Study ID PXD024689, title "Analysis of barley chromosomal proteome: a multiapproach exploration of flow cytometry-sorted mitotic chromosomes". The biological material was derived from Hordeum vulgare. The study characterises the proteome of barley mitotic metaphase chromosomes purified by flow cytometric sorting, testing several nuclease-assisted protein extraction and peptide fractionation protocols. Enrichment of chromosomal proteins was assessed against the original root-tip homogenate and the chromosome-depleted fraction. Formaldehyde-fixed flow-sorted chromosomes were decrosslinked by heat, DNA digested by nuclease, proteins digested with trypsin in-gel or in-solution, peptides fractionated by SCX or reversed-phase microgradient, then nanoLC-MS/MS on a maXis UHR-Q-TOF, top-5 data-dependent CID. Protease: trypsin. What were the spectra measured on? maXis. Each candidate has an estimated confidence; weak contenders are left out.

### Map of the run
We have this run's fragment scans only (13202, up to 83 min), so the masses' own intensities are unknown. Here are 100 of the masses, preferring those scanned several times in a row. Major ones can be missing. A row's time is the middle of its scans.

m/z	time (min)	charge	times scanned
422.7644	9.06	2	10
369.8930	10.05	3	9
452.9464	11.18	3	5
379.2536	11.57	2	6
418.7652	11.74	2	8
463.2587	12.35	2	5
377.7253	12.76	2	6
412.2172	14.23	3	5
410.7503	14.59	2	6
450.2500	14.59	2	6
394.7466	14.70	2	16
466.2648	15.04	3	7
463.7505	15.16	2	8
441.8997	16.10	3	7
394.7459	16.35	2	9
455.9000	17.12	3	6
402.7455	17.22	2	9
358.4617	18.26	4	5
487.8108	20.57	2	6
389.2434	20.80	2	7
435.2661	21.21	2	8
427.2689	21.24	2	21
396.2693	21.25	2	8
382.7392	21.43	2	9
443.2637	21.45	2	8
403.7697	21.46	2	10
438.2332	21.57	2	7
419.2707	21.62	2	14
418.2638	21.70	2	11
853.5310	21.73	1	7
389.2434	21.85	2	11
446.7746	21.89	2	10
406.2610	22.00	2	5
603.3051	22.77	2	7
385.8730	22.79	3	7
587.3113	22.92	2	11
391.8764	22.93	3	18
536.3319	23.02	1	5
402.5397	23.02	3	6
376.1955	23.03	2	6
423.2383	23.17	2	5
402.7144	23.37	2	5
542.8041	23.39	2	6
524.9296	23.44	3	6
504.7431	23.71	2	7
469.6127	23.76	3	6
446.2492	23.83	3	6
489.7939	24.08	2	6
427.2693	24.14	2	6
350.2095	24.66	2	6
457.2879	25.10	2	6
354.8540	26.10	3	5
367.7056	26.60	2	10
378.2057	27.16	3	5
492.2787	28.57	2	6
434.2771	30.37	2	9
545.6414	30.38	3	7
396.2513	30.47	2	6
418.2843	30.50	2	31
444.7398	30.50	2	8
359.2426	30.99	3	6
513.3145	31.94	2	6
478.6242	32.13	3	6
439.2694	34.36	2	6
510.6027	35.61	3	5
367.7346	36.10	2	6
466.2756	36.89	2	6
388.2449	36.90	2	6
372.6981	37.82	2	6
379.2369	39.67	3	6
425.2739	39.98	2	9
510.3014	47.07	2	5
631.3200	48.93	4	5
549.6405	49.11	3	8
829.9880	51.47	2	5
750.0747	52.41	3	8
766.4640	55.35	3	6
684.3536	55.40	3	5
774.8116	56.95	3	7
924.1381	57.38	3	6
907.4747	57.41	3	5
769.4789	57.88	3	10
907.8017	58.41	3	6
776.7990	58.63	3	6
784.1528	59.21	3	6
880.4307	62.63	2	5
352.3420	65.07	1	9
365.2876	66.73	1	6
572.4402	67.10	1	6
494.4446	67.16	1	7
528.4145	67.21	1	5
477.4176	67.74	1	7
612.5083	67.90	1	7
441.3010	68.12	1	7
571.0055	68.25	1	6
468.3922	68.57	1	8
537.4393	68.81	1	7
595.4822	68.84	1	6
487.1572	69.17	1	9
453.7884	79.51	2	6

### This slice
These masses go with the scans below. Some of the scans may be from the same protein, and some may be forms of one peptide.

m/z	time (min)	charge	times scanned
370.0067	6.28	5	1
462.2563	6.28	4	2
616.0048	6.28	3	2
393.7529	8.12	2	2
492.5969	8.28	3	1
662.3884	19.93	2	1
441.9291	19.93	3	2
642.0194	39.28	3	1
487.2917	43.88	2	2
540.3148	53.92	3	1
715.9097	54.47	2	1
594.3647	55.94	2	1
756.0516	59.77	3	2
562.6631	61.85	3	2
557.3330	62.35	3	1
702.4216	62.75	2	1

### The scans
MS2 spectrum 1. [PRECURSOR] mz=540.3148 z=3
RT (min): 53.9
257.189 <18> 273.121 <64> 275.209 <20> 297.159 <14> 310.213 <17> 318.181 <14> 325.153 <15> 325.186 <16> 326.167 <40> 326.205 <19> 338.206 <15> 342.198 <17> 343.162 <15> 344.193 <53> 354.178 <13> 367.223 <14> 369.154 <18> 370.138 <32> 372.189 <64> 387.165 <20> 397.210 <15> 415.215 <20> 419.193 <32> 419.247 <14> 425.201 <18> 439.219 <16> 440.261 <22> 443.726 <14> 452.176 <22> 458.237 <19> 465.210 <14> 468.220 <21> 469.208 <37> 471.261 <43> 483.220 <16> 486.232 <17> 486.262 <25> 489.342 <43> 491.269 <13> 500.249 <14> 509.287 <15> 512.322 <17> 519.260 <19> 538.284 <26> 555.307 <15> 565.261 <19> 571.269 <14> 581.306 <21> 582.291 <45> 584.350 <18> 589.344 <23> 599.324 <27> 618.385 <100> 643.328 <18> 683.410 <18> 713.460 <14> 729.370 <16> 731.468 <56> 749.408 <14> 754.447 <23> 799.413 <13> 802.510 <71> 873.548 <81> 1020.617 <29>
Leading candidate: LNTGNVFAALETLKK, very strong, 99%
Protein: Predicted protein (LOC123442984, F2EFS3)
Peak annotations: 275.209 = y2 +KK, 489.342 = y4 +TL, 618.385 = y5 +E, 731.468 = y6 +L, 802.510 = y7 +A, 873.548 = y8 +A, 1020.617 = y9 +F, 500.249 = b5, 599.324 = b6 +V, 713.460 = y6-H2O, 483.220 = b5-NH3, 581.306 = b6-H2O, 582.291 = b6-NH3, 729.370 = b7-NH3, 799.413 = b8-H2O, 273.121 = NTG internal, 318.181 = VFA internal, 372.189 = TGNV internal, 387.165 = NTGN internal

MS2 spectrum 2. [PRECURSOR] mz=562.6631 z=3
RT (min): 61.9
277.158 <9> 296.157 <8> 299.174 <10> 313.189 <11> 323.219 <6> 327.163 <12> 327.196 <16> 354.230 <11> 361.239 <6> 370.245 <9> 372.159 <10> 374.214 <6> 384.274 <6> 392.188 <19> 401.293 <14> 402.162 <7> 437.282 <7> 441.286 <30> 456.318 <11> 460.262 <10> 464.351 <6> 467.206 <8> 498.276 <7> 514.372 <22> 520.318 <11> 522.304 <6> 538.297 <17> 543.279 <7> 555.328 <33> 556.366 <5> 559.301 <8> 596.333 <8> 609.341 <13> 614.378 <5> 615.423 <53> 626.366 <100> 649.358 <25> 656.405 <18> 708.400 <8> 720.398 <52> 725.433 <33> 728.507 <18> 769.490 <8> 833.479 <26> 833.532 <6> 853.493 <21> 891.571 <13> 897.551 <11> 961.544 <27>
Leading candidate: KGAALNAVQIAEM[Oxidation]LLK, very strong, 99%
Protein: aspartate-semialdehyde dehydrogenase (LOC123452349, A0A8I6XST8)
Peak annotations: 520.318 = y4, 649.358 = y5 +E, 720.398 = y6 +A, 833.479 = y7 +I, 961.544 = y8 +Q, 441.286 = b5, 555.328 = b6 +N, 626.366 = b7 +A, 725.433 = b8 +V, 853.493 = b9 +Q, 456.318 = y4-CH4SO, 656.405 = y6-CH4SO, 769.490 = y7-CH4SO, 538.297 = b6-NH3, 609.341 = b7-NH3, 708.400 = b8-NH3, 299.174 = ALN internal, 313.189 = QIA internal, 374.214 = M[Oxidation]LL internal

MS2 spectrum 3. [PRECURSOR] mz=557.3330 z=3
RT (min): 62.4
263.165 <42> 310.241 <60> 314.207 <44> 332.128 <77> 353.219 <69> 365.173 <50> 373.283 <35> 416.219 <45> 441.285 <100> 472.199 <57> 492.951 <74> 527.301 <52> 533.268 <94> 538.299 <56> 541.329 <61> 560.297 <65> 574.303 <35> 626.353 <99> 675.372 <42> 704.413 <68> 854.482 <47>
Compared with scan 2, the neutral mass is about 15.99 Da lighter. The peaks in common include that scan's b5 and b7. Shifted by that mass: scan 2's y6 to 704.413.
Leading candidate: KGAALNAVQIAEMLLK, strong, 90%
Protein: aspartate-semialdehyde dehydrogenase (LOC123452349, A0A8I6XST8)
Peak annotations: 373.283 = y3 +LLK, 704.413 = y6 +AEM, 441.285 = b5, 626.353 = b7 +NA, 538.299 = b6-NH3, 332.128 = AEM internal

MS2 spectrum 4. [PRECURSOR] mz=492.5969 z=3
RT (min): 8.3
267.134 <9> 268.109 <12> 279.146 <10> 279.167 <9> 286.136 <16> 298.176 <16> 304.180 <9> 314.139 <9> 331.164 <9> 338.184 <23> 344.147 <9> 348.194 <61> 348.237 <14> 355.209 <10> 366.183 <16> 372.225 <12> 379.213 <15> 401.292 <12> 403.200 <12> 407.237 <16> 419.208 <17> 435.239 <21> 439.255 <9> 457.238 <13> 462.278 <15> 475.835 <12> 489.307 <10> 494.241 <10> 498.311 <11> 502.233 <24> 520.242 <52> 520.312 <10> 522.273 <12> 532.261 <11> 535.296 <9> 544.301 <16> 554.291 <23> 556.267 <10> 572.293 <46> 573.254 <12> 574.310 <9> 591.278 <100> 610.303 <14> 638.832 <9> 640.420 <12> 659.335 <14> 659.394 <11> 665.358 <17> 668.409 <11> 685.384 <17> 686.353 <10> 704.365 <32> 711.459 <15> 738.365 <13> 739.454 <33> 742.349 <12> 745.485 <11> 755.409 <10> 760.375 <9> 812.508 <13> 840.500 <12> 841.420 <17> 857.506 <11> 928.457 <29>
Leading candidate: LSPLHSHLAGDNSK, very strong, 99%
Protein: Vacuolar import/degradation Vid27 C-terminal domain-containing protein (LOC123401525, A0A8I6YBY7)
Peak annotations: 348.194 = y3 +NSK, 520.242 = y5 +GD, 591.278 = y6 +A, 704.365 = y7 +L, 841.420 = y8 +H, 928.457 = y9 +S, 298.176 = b3 +LSP, 331.164 = y3-NH3, 502.233 = y5-H2O, 686.353 = y7-H2O, 338.184 = LHS internal, 379.213 = HLAG internal, 435.239 = SPLH internal, 685.384 = PLHSHL internal

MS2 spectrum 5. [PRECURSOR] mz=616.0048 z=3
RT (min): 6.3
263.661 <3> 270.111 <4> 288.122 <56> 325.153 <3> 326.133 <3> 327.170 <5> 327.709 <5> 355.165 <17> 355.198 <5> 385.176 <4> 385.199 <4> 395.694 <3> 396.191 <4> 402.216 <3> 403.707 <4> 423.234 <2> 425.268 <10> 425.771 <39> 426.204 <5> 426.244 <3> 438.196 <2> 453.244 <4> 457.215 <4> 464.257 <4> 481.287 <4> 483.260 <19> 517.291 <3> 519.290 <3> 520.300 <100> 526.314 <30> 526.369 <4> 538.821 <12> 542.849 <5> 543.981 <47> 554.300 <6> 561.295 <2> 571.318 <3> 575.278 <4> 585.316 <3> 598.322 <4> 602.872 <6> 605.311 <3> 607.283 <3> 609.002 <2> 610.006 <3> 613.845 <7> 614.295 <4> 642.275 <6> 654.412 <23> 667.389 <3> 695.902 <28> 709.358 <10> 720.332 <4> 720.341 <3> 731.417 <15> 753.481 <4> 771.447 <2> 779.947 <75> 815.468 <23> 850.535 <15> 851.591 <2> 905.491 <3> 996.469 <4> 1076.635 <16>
Leading candidate: SEAPAGEKPEPVKTHLR, very strong, 99%
Protein: a variant or close relative of Predicted protein (F2D0U3)
Peak annotations: 425.268 = y3 +HLR, 526.314 = y4 +T, 263.661 = y4^2, 654.412 = y5 +K, 327.709 = y5^2, 753.481 = y6 +V, 850.535 = y7 +P, 425.771 = y7^2, 1076.635 = y9 +PE, 538.821 = y9^2, 602.872 = y10^2 +K, 667.389 = y11^2 +E, 695.902 = y12^2 +G, 731.417 = y13^2 +A, 779.947 = y14^2 +P, 520.300 = y14^3, 815.468 = y15^2 +A, 543.981 = y15^3, 288.122 = b3 +SEA, 385.176 = b4 +P, 642.275 = b7 +AGE, 996.469 = b10 +KPE, 481.287 = y8-H2O^2, 270.111 = b3-H2O, 610.006 = parent-H2O^3, 355.165 = PAGE internal, 483.260 = PAGEK internal

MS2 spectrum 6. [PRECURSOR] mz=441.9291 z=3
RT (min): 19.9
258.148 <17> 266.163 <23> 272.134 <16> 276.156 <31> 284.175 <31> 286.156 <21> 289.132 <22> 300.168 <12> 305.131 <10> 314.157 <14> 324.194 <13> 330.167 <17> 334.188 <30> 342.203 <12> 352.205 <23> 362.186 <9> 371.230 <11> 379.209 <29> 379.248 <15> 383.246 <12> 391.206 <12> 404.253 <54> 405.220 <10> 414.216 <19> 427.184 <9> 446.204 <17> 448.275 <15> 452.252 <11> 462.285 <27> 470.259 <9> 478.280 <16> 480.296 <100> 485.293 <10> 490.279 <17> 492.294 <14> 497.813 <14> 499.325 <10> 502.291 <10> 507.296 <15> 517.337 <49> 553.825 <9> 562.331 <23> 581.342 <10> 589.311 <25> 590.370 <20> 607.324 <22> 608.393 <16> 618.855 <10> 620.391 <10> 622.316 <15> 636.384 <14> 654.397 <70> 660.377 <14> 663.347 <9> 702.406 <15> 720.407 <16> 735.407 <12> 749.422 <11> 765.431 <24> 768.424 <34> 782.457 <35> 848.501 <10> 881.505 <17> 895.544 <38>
Leading candidate: SLEVIQHLKEK, very strong, 99%
Protein: Uncharacterized protein (LOC123445535, A0A287MLU2)
Peak annotations: 276.156 = y2 +EK, 404.253 = y3 +K, 517.337 = y4 +L, 654.397 = y5 +H, 782.457 = y6 +Q, 895.544 = y7 +I, 448.275 = y7^2, 497.813 = y8^2 +V, 562.331 = y9^2 +E, 330.167 = b3 +SLE, 258.148 = y2-H2O, 499.325 = y4-H2O, 636.384 = y5-H2O, 765.431 = y6-NH3, 452.252 = b8-NH3^2, 324.194 = LEV-H2O internal, 342.203 = LEV internal, 371.230 = LKE internal, 379.209 = IQH internal, 379.248 = HLK internal, 478.280 = VIQH internal, 492.294 = IQHL internal

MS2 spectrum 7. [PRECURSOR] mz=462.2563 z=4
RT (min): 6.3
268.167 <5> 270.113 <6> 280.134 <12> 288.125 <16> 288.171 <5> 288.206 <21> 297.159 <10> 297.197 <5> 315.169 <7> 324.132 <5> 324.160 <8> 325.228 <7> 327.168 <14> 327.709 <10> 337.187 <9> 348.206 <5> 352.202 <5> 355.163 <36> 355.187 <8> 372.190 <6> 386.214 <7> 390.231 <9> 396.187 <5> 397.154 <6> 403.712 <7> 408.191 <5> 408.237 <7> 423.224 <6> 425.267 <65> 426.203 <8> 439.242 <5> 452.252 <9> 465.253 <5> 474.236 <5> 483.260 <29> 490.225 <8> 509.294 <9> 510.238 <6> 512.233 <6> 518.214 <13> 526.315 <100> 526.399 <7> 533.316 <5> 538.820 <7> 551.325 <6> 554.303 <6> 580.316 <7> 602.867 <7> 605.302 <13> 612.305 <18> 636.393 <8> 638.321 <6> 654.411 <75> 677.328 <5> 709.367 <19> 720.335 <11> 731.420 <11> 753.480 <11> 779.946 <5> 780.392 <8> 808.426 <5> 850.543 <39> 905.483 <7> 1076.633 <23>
Same neutral mass as scan 5, at another charge and at about the same time. Shared peaks include that scan's y5, y5^2, y6, y9, y9^2, y10^2, y13^2 and y14^2.
Leading candidate: SEAPAGEKPEPVKTHLR, very strong, 99%
Protein: a variant or close relative of Predicted protein (F2D0U3)
Peak annotations: 288.206 = y2 +LR, 425.267 = y3 +H, 526.315 = y4 +T, 654.411 = y5 +K, 327.709 = y5^2, 753.480 = y6 +V, 1076.633 = y9 +PEP, 538.820 = y9^2, 602.867 = y10^2 +K, 731.420 = y13^2 +AGE, 779.946 = y14^2 +P, 288.125 = b3 +SEA, 408.237 = y3-NH3, 509.294 = y4-NH3, 270.113 = b3-H2O, 490.225 = b10-NH3^2, 297.159 = APAG internal, 315.169 = GEK internal, 324.160 = PEP internal, 325.228 = PVK internal, 352.202 = THL internal, 355.163 = PAGE internal, 452.252 = KPEP internal, 483.260 = PAGEK internal, 551.325 = PEPVK internal, 580.316 = PAGEKP internal

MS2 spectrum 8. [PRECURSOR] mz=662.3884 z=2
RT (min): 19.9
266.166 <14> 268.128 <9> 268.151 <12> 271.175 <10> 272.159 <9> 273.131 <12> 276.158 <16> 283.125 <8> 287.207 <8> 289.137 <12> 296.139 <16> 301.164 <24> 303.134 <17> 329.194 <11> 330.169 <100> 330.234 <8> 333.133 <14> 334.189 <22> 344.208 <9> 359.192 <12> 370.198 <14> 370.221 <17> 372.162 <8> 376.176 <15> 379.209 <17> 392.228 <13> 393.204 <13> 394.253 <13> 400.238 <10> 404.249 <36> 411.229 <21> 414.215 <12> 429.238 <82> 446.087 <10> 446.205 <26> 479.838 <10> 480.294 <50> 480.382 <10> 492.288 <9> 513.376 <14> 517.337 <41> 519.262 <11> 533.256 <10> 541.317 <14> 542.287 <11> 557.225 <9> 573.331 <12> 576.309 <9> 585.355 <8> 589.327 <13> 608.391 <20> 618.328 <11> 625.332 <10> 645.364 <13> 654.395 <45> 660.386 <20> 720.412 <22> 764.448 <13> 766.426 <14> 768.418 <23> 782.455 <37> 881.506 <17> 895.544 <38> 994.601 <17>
Same neutral mass as scan 6, at another charge and at about the same time. The peaks in common include that scan's b3, y2, y3, y4, y5, y6 and y7.
Leading candidate: SLEVIQHLKEK, very strong, 99%
Protein: Uncharacterized protein (LOC123445535, A0A287MLU2)
Peak annotations: 276.158 = y2 +EK, 404.249 = y3 +K, 517.337 = y4 +L, 654.395 = y5 +H, 782.455 = y6 +Q, 895.544 = y7 +I, 994.601 = y8 +V, 330.169 = b3 +SLE, 429.238 = b4 +V, 589.327 = b10^2, 764.448 = y6-H2O, 411.229 = b4-H2O, 379.209 = IQH internal

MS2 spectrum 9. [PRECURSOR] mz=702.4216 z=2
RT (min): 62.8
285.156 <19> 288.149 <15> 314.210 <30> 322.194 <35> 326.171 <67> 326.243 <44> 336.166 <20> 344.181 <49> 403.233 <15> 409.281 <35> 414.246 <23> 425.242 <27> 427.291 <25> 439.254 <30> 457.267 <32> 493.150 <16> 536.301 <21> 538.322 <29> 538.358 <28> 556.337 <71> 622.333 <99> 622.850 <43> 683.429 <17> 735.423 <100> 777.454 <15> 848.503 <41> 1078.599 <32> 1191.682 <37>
Leading candidate: IVITEILSNVFR, very strong, 99%
Protein: DNA ligase (LOC123432585, A0A8I6W5S9)
Peak annotations: 622.333 = y5, 735.423 = y6 +L, 848.503 = y7 +I, 1078.599 = y9 +TE, 1191.682 = y10 +I, 326.243 = b3 +IVI, 427.291 = b4 +T, 556.337 = b5 +E, 409.281 = b4-H2O, 538.322 = b5-H2O, 314.210 = VIT internal, 326.171 = ITE-H2O internal, 344.181 = ITE internal, 457.267 = ITEI internal

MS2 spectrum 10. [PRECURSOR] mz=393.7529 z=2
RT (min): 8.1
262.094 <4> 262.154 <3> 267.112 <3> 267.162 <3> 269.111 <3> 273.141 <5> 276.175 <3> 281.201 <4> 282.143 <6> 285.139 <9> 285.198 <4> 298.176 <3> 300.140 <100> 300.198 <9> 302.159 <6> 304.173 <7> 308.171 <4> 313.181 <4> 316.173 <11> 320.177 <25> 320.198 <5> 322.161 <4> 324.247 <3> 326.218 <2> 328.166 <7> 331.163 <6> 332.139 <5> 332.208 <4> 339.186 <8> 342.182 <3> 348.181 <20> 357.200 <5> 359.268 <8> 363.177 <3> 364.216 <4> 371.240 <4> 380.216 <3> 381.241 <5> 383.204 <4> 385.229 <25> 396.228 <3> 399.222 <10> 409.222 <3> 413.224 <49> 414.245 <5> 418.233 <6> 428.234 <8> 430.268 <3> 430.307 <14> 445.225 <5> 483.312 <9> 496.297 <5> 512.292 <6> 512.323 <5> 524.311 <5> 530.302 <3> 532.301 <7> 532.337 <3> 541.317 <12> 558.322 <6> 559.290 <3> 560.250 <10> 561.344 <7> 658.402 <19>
Leading candidate: none found

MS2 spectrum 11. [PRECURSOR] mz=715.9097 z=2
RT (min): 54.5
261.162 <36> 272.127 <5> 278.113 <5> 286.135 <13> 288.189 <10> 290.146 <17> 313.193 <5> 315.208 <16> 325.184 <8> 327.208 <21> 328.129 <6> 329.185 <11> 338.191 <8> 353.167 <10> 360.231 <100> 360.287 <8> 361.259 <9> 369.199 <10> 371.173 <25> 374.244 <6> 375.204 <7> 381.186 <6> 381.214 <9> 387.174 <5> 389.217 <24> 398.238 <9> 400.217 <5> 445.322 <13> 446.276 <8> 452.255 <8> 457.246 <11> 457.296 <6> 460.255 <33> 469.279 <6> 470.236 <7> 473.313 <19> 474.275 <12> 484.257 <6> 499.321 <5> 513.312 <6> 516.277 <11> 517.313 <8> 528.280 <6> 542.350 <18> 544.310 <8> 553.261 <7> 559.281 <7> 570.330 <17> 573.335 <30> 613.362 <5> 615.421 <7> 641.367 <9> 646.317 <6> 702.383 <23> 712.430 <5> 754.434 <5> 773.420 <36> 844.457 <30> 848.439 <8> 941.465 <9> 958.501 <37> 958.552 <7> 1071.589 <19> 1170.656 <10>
Leading candidate: FLVLNAAELAVDR, very strong, 99%
Protein: Aminopeptidase (F2DFL7)
Peak annotations: 290.146 = y2 +DR, 389.217 = y3 +V, 460.255 = y4 +A, 573.335 = y5 +L, 702.383 = y6 +E, 773.420 = y7 +A, 844.457 = y8 +A, 958.501 = y9 +N, 1071.589 = y10 +L, 1170.656 = y11 +V, 261.162 = b2 +FL, 360.231 = b3 +V, 473.313 = b4 +L, 570.330 = b5-NH3, 641.367 = b6-NH3, 445.322 = a4, 272.127 = AAE internal

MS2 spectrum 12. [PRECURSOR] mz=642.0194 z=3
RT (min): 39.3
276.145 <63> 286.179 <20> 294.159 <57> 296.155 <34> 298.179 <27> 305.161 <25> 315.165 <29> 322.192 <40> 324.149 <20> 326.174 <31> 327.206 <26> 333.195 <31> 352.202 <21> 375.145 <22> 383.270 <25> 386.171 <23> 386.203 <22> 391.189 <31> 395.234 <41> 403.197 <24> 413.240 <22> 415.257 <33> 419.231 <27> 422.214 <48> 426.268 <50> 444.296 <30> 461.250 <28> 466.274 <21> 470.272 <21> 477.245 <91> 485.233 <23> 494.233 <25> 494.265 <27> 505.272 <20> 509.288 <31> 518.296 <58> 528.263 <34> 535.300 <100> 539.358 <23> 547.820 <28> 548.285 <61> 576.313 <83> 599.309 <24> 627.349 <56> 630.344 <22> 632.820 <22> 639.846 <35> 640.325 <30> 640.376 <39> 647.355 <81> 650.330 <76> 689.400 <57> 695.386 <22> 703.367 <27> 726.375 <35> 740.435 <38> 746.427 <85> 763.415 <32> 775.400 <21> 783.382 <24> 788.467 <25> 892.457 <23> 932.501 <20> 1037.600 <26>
Leading candidate: GVHQLDIETGKVVSQWK, very strong, 99%
Protein: Vacuolar import/degradation Vid27 C-terminal domain-containing protein (LOC123401525, A0A8I6YBY7)
Peak annotations: 333.195 = y2 +WK, 461.250 = y3 +Q, 548.285 = y4 +S, 647.355 = y5 +V, 746.427 = y6 +V, 466.274 = y8^2 +GK, 695.386 = y12^2, 294.159 = b3 +GVH, 422.214 = b4 +Q, 535.300 = b5 +L, 650.330 = b6 +D, 763.415 = b7 +I, 892.457 = b8 +E, 276.145 = b3-H2O, 630.344 = b12-H2O^2, 286.179 = VVS internal

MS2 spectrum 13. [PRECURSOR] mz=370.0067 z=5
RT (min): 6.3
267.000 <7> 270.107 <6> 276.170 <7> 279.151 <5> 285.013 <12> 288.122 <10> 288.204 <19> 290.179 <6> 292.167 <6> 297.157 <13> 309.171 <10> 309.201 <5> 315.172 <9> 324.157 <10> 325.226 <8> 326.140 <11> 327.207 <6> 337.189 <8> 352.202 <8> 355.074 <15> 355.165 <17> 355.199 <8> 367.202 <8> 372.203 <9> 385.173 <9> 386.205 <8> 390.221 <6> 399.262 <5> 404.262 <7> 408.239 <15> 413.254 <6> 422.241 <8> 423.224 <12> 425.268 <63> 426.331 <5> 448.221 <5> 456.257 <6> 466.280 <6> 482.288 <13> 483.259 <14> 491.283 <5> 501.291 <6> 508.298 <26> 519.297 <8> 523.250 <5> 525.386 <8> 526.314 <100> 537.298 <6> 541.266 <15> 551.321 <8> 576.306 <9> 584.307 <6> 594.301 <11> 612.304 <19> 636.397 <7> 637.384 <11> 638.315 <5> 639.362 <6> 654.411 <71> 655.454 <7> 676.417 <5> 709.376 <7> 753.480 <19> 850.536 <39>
The same neutral mass as scan 7, at another charge and at about the same time. Recurring here: that scan's b3, y2, y3, y4, y5 and y6.
Leading candidate: SEAPAGEKPEPVKTHLR, very strong, 99%
Protein: a variant or close relative of Predicted protein (F2D0U3)
Peak annotations: 288.204 = y2 +LR, 425.268 = y3 +H, 526.314 = y4 +T, 654.411 = y5 +K, 753.480 = y6 +V, 850.536 = y7 +P, 288.122 = b3 +SEA, 385.173 = b4 +P, 408.239 = y3-NH3, 508.298 = y4-H2O, 636.397 = y5-H2O, 637.384 = y5-NH3, 270.107 = b3-H2O, 297.157 = APAG internal, 324.157 = PEP internal, 325.226 = PVK internal, 337.189 = EKP-H2O internal, 352.202 = THL internal, 355.165 = PAGE internal, 355.199 = EKP internal, 386.205 = AGEK internal, 466.280 = VKTH internal, 483.259 = PAGEK internal, 551.321 = PEPVK internal, 676.417 = PVKTHL internal

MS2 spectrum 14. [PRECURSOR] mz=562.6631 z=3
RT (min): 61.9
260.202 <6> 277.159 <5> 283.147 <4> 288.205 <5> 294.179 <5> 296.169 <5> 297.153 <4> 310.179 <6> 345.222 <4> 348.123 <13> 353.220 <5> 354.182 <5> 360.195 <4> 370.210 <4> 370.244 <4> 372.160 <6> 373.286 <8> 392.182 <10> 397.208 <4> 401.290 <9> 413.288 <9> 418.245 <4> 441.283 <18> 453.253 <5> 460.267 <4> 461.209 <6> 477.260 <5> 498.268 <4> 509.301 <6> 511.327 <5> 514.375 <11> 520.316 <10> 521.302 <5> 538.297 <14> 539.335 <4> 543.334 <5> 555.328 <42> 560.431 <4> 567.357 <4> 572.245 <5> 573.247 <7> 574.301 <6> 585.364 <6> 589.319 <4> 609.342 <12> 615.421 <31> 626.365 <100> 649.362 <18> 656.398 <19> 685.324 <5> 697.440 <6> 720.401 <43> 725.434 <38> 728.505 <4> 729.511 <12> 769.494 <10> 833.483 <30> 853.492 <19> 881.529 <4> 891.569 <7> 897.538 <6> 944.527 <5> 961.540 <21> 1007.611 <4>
The same precursor as scan 2 and at about the same time. Shared peaks include that scan's b7, b8, b9, y4, y5, y6, y7 and y8.
Leading candidate: KGAALNAVQIAEM[Oxidation]LLK, very strong, 98%
Protein: aspartate-semialdehyde dehydrogenase (LOC123452349, A0A8I6XST8)
Peak annotations: 260.202 = y2 +LK, 373.286 = y3 +L, 520.316 = y4 +M[Oxidation], 649.362 = y5 +E, 720.401 = y6 +A, 833.483 = y7 +I, 961.540 = y8 +Q, 441.283 = b5, 555.328 = b6 +N, 626.365 = b7 +A, 725.434 = b8 +V, 853.492 = b9 +Q, 585.364 = y5-CH4SO, 656.398 = y6-CH4SO, 538.297 = b6-NH3, 609.342 = b7-NH3, 418.245 = b9-H2O^2, 413.288 = a5, 697.440 = a8, 348.123 = AEM[Oxidation] internal, 370.210 = AALN internal, 461.209 = IAEM[Oxidation] internal

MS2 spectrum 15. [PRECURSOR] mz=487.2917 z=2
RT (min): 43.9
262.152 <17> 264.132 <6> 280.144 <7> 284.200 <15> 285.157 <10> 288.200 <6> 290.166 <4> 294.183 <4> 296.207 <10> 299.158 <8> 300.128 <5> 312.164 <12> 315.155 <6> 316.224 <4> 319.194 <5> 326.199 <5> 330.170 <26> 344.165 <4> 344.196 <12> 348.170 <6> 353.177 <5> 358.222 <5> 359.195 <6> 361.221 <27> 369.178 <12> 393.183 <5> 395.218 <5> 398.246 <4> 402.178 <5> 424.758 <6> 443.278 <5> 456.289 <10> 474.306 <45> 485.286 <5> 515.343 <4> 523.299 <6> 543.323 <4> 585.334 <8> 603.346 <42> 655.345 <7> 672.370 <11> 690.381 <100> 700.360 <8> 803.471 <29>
Leading candidate: GLISEIVSR, very strong, 99%
Protein: Nucleoside diphosphate kinase (A0A8I6WJL7)
Peak annotations: 262.152 = y2 +SR, 361.221 = y3 +V, 474.306 = y4 +I, 603.346 = y5 +E, 690.381 = y6 +S, 803.471 = y7 +I, 284.200 = b3 +GLI, 344.196 = y3-NH3, 585.334 = y5-H2O, 672.370 = y6-H2O, 330.170 = ISE internal

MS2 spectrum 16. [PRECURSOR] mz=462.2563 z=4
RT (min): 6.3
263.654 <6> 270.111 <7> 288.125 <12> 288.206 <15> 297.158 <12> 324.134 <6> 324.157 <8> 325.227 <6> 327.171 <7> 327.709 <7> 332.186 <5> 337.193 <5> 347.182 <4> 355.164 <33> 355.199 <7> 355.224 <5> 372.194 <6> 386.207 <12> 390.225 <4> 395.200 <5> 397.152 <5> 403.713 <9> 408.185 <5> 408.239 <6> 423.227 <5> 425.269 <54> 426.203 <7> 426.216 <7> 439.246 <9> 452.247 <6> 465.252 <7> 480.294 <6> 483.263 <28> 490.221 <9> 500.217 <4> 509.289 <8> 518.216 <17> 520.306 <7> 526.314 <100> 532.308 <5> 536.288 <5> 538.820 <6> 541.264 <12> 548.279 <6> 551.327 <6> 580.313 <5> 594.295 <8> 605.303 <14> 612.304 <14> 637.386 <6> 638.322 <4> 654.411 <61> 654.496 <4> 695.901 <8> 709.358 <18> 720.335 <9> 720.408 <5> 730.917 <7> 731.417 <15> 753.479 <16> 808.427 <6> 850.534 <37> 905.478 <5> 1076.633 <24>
Same precursor as scan 7 and at about the same time. The peaks in common include scan 7's y3, y4, y5, y5^2, y6, y9, y9^2 and y13^2.
Leading candidate: SEAPAGEKPEPVKTHLR, very strong, 99%
Protein: a variant or close relative of Predicted protein (F2D0U3)
Peak annotations: 288.206 = y2 +LR, 425.269 = y3 +H, 526.314 = y4 +T, 654.411 = y5 +K, 327.709 = y5^2, 753.479 = y6 +V, 850.534 = y7 +P, 1076.633 = y9 +PE, 538.820 = y9^2, 695.901 = y12^2 +GEK, 731.417 = y13^2 +A, 288.125 = b3 +SEA, 408.239 = y3-NH3, 509.289 = y4-NH3, 637.386 = y5-NH3, 270.111 = b3-H2O, 297.158 = APAG internal, 324.157 = PEP internal, 325.227 = PVK internal, 337.193 = EKP-H2O internal, 355.164 = PAGE internal, 355.199 = EKP internal, 386.207 = AGEK internal, 423.227 = PEPV internal, 483.263 = PAGEK internal, 551.327 = PEPVK internal, 580.313 = PAGEKP internal

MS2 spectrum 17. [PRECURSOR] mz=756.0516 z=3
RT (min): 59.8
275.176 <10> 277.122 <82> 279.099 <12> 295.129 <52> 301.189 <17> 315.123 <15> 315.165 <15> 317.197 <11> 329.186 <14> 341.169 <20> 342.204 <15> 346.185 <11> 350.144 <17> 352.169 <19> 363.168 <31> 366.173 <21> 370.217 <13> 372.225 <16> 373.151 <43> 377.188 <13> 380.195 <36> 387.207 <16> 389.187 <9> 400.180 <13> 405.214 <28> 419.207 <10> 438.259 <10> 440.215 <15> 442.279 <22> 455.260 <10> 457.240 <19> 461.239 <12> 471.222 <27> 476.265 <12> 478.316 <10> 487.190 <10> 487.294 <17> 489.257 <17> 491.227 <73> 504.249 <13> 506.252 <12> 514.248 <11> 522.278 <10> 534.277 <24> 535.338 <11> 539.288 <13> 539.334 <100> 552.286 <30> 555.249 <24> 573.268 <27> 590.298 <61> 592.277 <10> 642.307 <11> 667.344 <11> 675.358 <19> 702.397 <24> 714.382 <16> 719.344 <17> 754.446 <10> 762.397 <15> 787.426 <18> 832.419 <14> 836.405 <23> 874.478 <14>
Leading candidate: TFNQVEIKPEMIGHYLAEF, very strong, 99%
Protein: Predicted protein (F2D0U3)
Peak annotations: 295.129 = y2 +EF, 366.173 = y3 +A, 642.307 = y5 +YL, 836.405 = y7 +GH, 363.168 = b3 +TFN, 491.227 = b4 +Q, 590.298 = b5 +V, 719.344 = b6 +E, 832.419 = b7 +I, 277.122 = y2-H2O, 461.239 = y4-H2O, 573.268 = b5-NH3, 342.204 = VEI internal, 471.222 = NQVE internal

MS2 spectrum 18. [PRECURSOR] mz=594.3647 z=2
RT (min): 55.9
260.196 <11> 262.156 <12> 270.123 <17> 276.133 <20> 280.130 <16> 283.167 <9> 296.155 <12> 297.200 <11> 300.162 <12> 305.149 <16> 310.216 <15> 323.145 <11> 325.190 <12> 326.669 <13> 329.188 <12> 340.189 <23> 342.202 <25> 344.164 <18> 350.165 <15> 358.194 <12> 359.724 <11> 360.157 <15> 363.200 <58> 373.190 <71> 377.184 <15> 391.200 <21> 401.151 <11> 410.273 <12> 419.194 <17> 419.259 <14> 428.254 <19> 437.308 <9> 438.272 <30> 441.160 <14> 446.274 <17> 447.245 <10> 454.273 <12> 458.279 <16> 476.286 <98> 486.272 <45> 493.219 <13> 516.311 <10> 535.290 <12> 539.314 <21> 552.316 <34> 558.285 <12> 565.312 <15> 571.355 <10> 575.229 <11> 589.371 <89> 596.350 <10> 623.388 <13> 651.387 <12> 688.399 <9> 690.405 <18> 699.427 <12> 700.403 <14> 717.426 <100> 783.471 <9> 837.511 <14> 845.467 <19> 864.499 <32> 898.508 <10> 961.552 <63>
Leading candidate: ILPFQILSTR, very strong, 99%
Protein: DNA ligase (LOC123432585, A0A8I6W5S9)
Peak annotations: 363.200 = y3 +STR, 476.286 = y4 +L, 589.371 = y5 +I, 717.426 = y6 +Q, 864.499 = y7 +F, 961.552 = y8 +P, 458.279 = y4-H2O, 571.355 = y5-H2O, 700.403 = y6-NH3, 373.190 = PFQ internal, 486.272 = LPFQ internal

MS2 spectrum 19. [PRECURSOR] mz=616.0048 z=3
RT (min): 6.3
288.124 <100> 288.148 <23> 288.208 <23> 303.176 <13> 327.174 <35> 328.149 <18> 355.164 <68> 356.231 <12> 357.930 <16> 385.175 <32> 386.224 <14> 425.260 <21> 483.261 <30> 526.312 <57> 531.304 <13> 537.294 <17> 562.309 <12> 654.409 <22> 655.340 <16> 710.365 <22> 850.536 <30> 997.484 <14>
Same precursor as scan 5 and at about the same time. Recurring here: that scan's b3, b4, y3, y4, y5 and y7.
Leading candidate: SEAPAGEKPEPVKTHLR, strong, 90%
Protein: a variant or close relative of Predicted protein (F2D0U3)
Peak annotations: 288.208 = y2 +LR, 425.260 = y3 +H, 526.312 = y4 +T, 654.409 = y5 +K, 850.536 = y7 +PV, 288.124 = b3 +SEA, 385.175 = b4 +P, 355.164 = PAGE internal, 483.261 = PAGEK internal

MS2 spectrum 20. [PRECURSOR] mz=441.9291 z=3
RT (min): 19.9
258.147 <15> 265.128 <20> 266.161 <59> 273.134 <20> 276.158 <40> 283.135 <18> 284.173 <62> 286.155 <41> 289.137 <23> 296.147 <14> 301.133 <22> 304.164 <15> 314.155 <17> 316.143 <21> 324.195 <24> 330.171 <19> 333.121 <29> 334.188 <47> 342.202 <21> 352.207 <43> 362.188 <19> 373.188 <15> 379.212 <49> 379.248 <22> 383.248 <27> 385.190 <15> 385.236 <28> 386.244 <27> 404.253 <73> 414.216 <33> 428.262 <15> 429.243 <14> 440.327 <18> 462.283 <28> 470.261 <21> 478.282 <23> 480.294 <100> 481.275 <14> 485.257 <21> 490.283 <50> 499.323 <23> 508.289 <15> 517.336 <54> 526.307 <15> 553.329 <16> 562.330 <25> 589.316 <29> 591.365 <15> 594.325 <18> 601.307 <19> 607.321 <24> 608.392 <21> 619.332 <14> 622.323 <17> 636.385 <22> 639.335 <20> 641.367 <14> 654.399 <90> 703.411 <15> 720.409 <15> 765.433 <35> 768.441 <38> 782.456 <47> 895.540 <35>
The same precursor as scan 6 and at about the same time. Recurring here: scan 6's b3, y2, y3, y4, y5, y6, y7 and y9^2.
Leading candidate: SLEVIQHLKEK, very strong, 99%
Protein: Uncharacterized protein (LOC123445535, A0A287MLU2)
Peak annotations: 276.158 = y2 +EK, 404.253 = y3 +K, 517.336 = y4 +L, 654.399 = y5 +H, 782.456 = y6 +Q, 895.540 = y7 +I, 562.330 = y9^2 +EV, 330.171 = b3 +SLE, 258.147 = y2-H2O, 386.244 = y3-H2O, 499.323 = y4-H2O, 636.385 = y5-H2O, 765.433 = y6-NH3, 553.329 = y9-H2O^2, 324.195 = LEV-H2O internal, 342.202 = LEV internal, 379.212 = IQH internal, 379.248 = HLK internal, 470.261 = EVIQ internal, 478.282 = VIQH internal, 508.289 = HLKE internal

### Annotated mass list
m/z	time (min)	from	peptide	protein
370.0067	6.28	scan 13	SEAPAGEKPEPVKTHLR	a variant or close relative of Predicted protein (F2D0U3)
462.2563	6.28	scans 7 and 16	SEAPAGEKPEPVKTHLR	a variant or close relative of Predicted protein (F2D0U3)
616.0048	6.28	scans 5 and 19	SEAPAGEKPEPVKTHLR	a variant or close relative of Predicted protein (F2D0U3)
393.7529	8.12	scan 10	unknown	-
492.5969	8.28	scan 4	LSPLHSHLAGDNSK	Vacuolar import/degradation Vid27 C-terminal domain-containing protein (A0A8I6YBY7)
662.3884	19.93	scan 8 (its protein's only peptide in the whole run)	SLEVIQHLKEK	Uncharacterized protein (A0A287MLU2) (rests on one peptide)
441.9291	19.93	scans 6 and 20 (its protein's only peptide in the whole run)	SLEVIQHLKEK	Uncharacterized protein (A0A287MLU2) (rests on one peptide)
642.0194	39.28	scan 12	GVHQLDIETGKVVSQWK	Vacuolar import/degradation Vid27 C-terminal domain-containing protein (A0A8I6YBY7)
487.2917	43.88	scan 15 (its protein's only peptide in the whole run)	GLISEIVSR	Nucleoside diphosphate kinase (A0A8I6WJL7) (rests on one peptide)
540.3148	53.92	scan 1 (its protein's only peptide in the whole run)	LNTGNVFAALETLKK	Predicted protein (F2EFS3) (rests on one peptide)
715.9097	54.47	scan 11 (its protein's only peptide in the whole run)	FLVLNAAELAVDR	Aminopeptidase (F2DFL7) (rests on one peptide)
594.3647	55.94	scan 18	ILPFQILSTR	DNA ligase (A0A8I6W5S9)
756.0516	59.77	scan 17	TFNQVEIKPEMIGHYLAEF	Predicted protein (F2D0U3)
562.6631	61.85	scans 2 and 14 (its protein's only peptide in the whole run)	KGAALNAVQIAEM[Oxidation]LLK	aspartate-semialdehyde dehydrogenase (A0A8I6XST8) (rests on one peptide)
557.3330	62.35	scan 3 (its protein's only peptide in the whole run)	KGAALNAVQIAEMLLK	aspartate-semialdehyde dehydrogenase (A0A8I6XST8) (rests on one peptide)
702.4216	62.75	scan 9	IVITEILSNVFR	DNA ligase (A0A8I6W5S9)

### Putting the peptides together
- Scans 4 and 12: 2 peptides of Vacuolar import/degradation Vid27 C-terminal domain-containing protein (LOC123401525, A0A8I6YBY7). These scans cover residues 351-367 and 538-551 of its 652 residues.
- Scans 5, 7, 13, 16, 17 and 19: 2 peptides of Predicted protein (F2D0U3) or of its close relatives.
- Scans 9 and 18: 2 peptides of DNA ligase (LOC123432585, A0A8I6W5S9). These scans cover residues 284-295 and 597-606 of its 879 residues.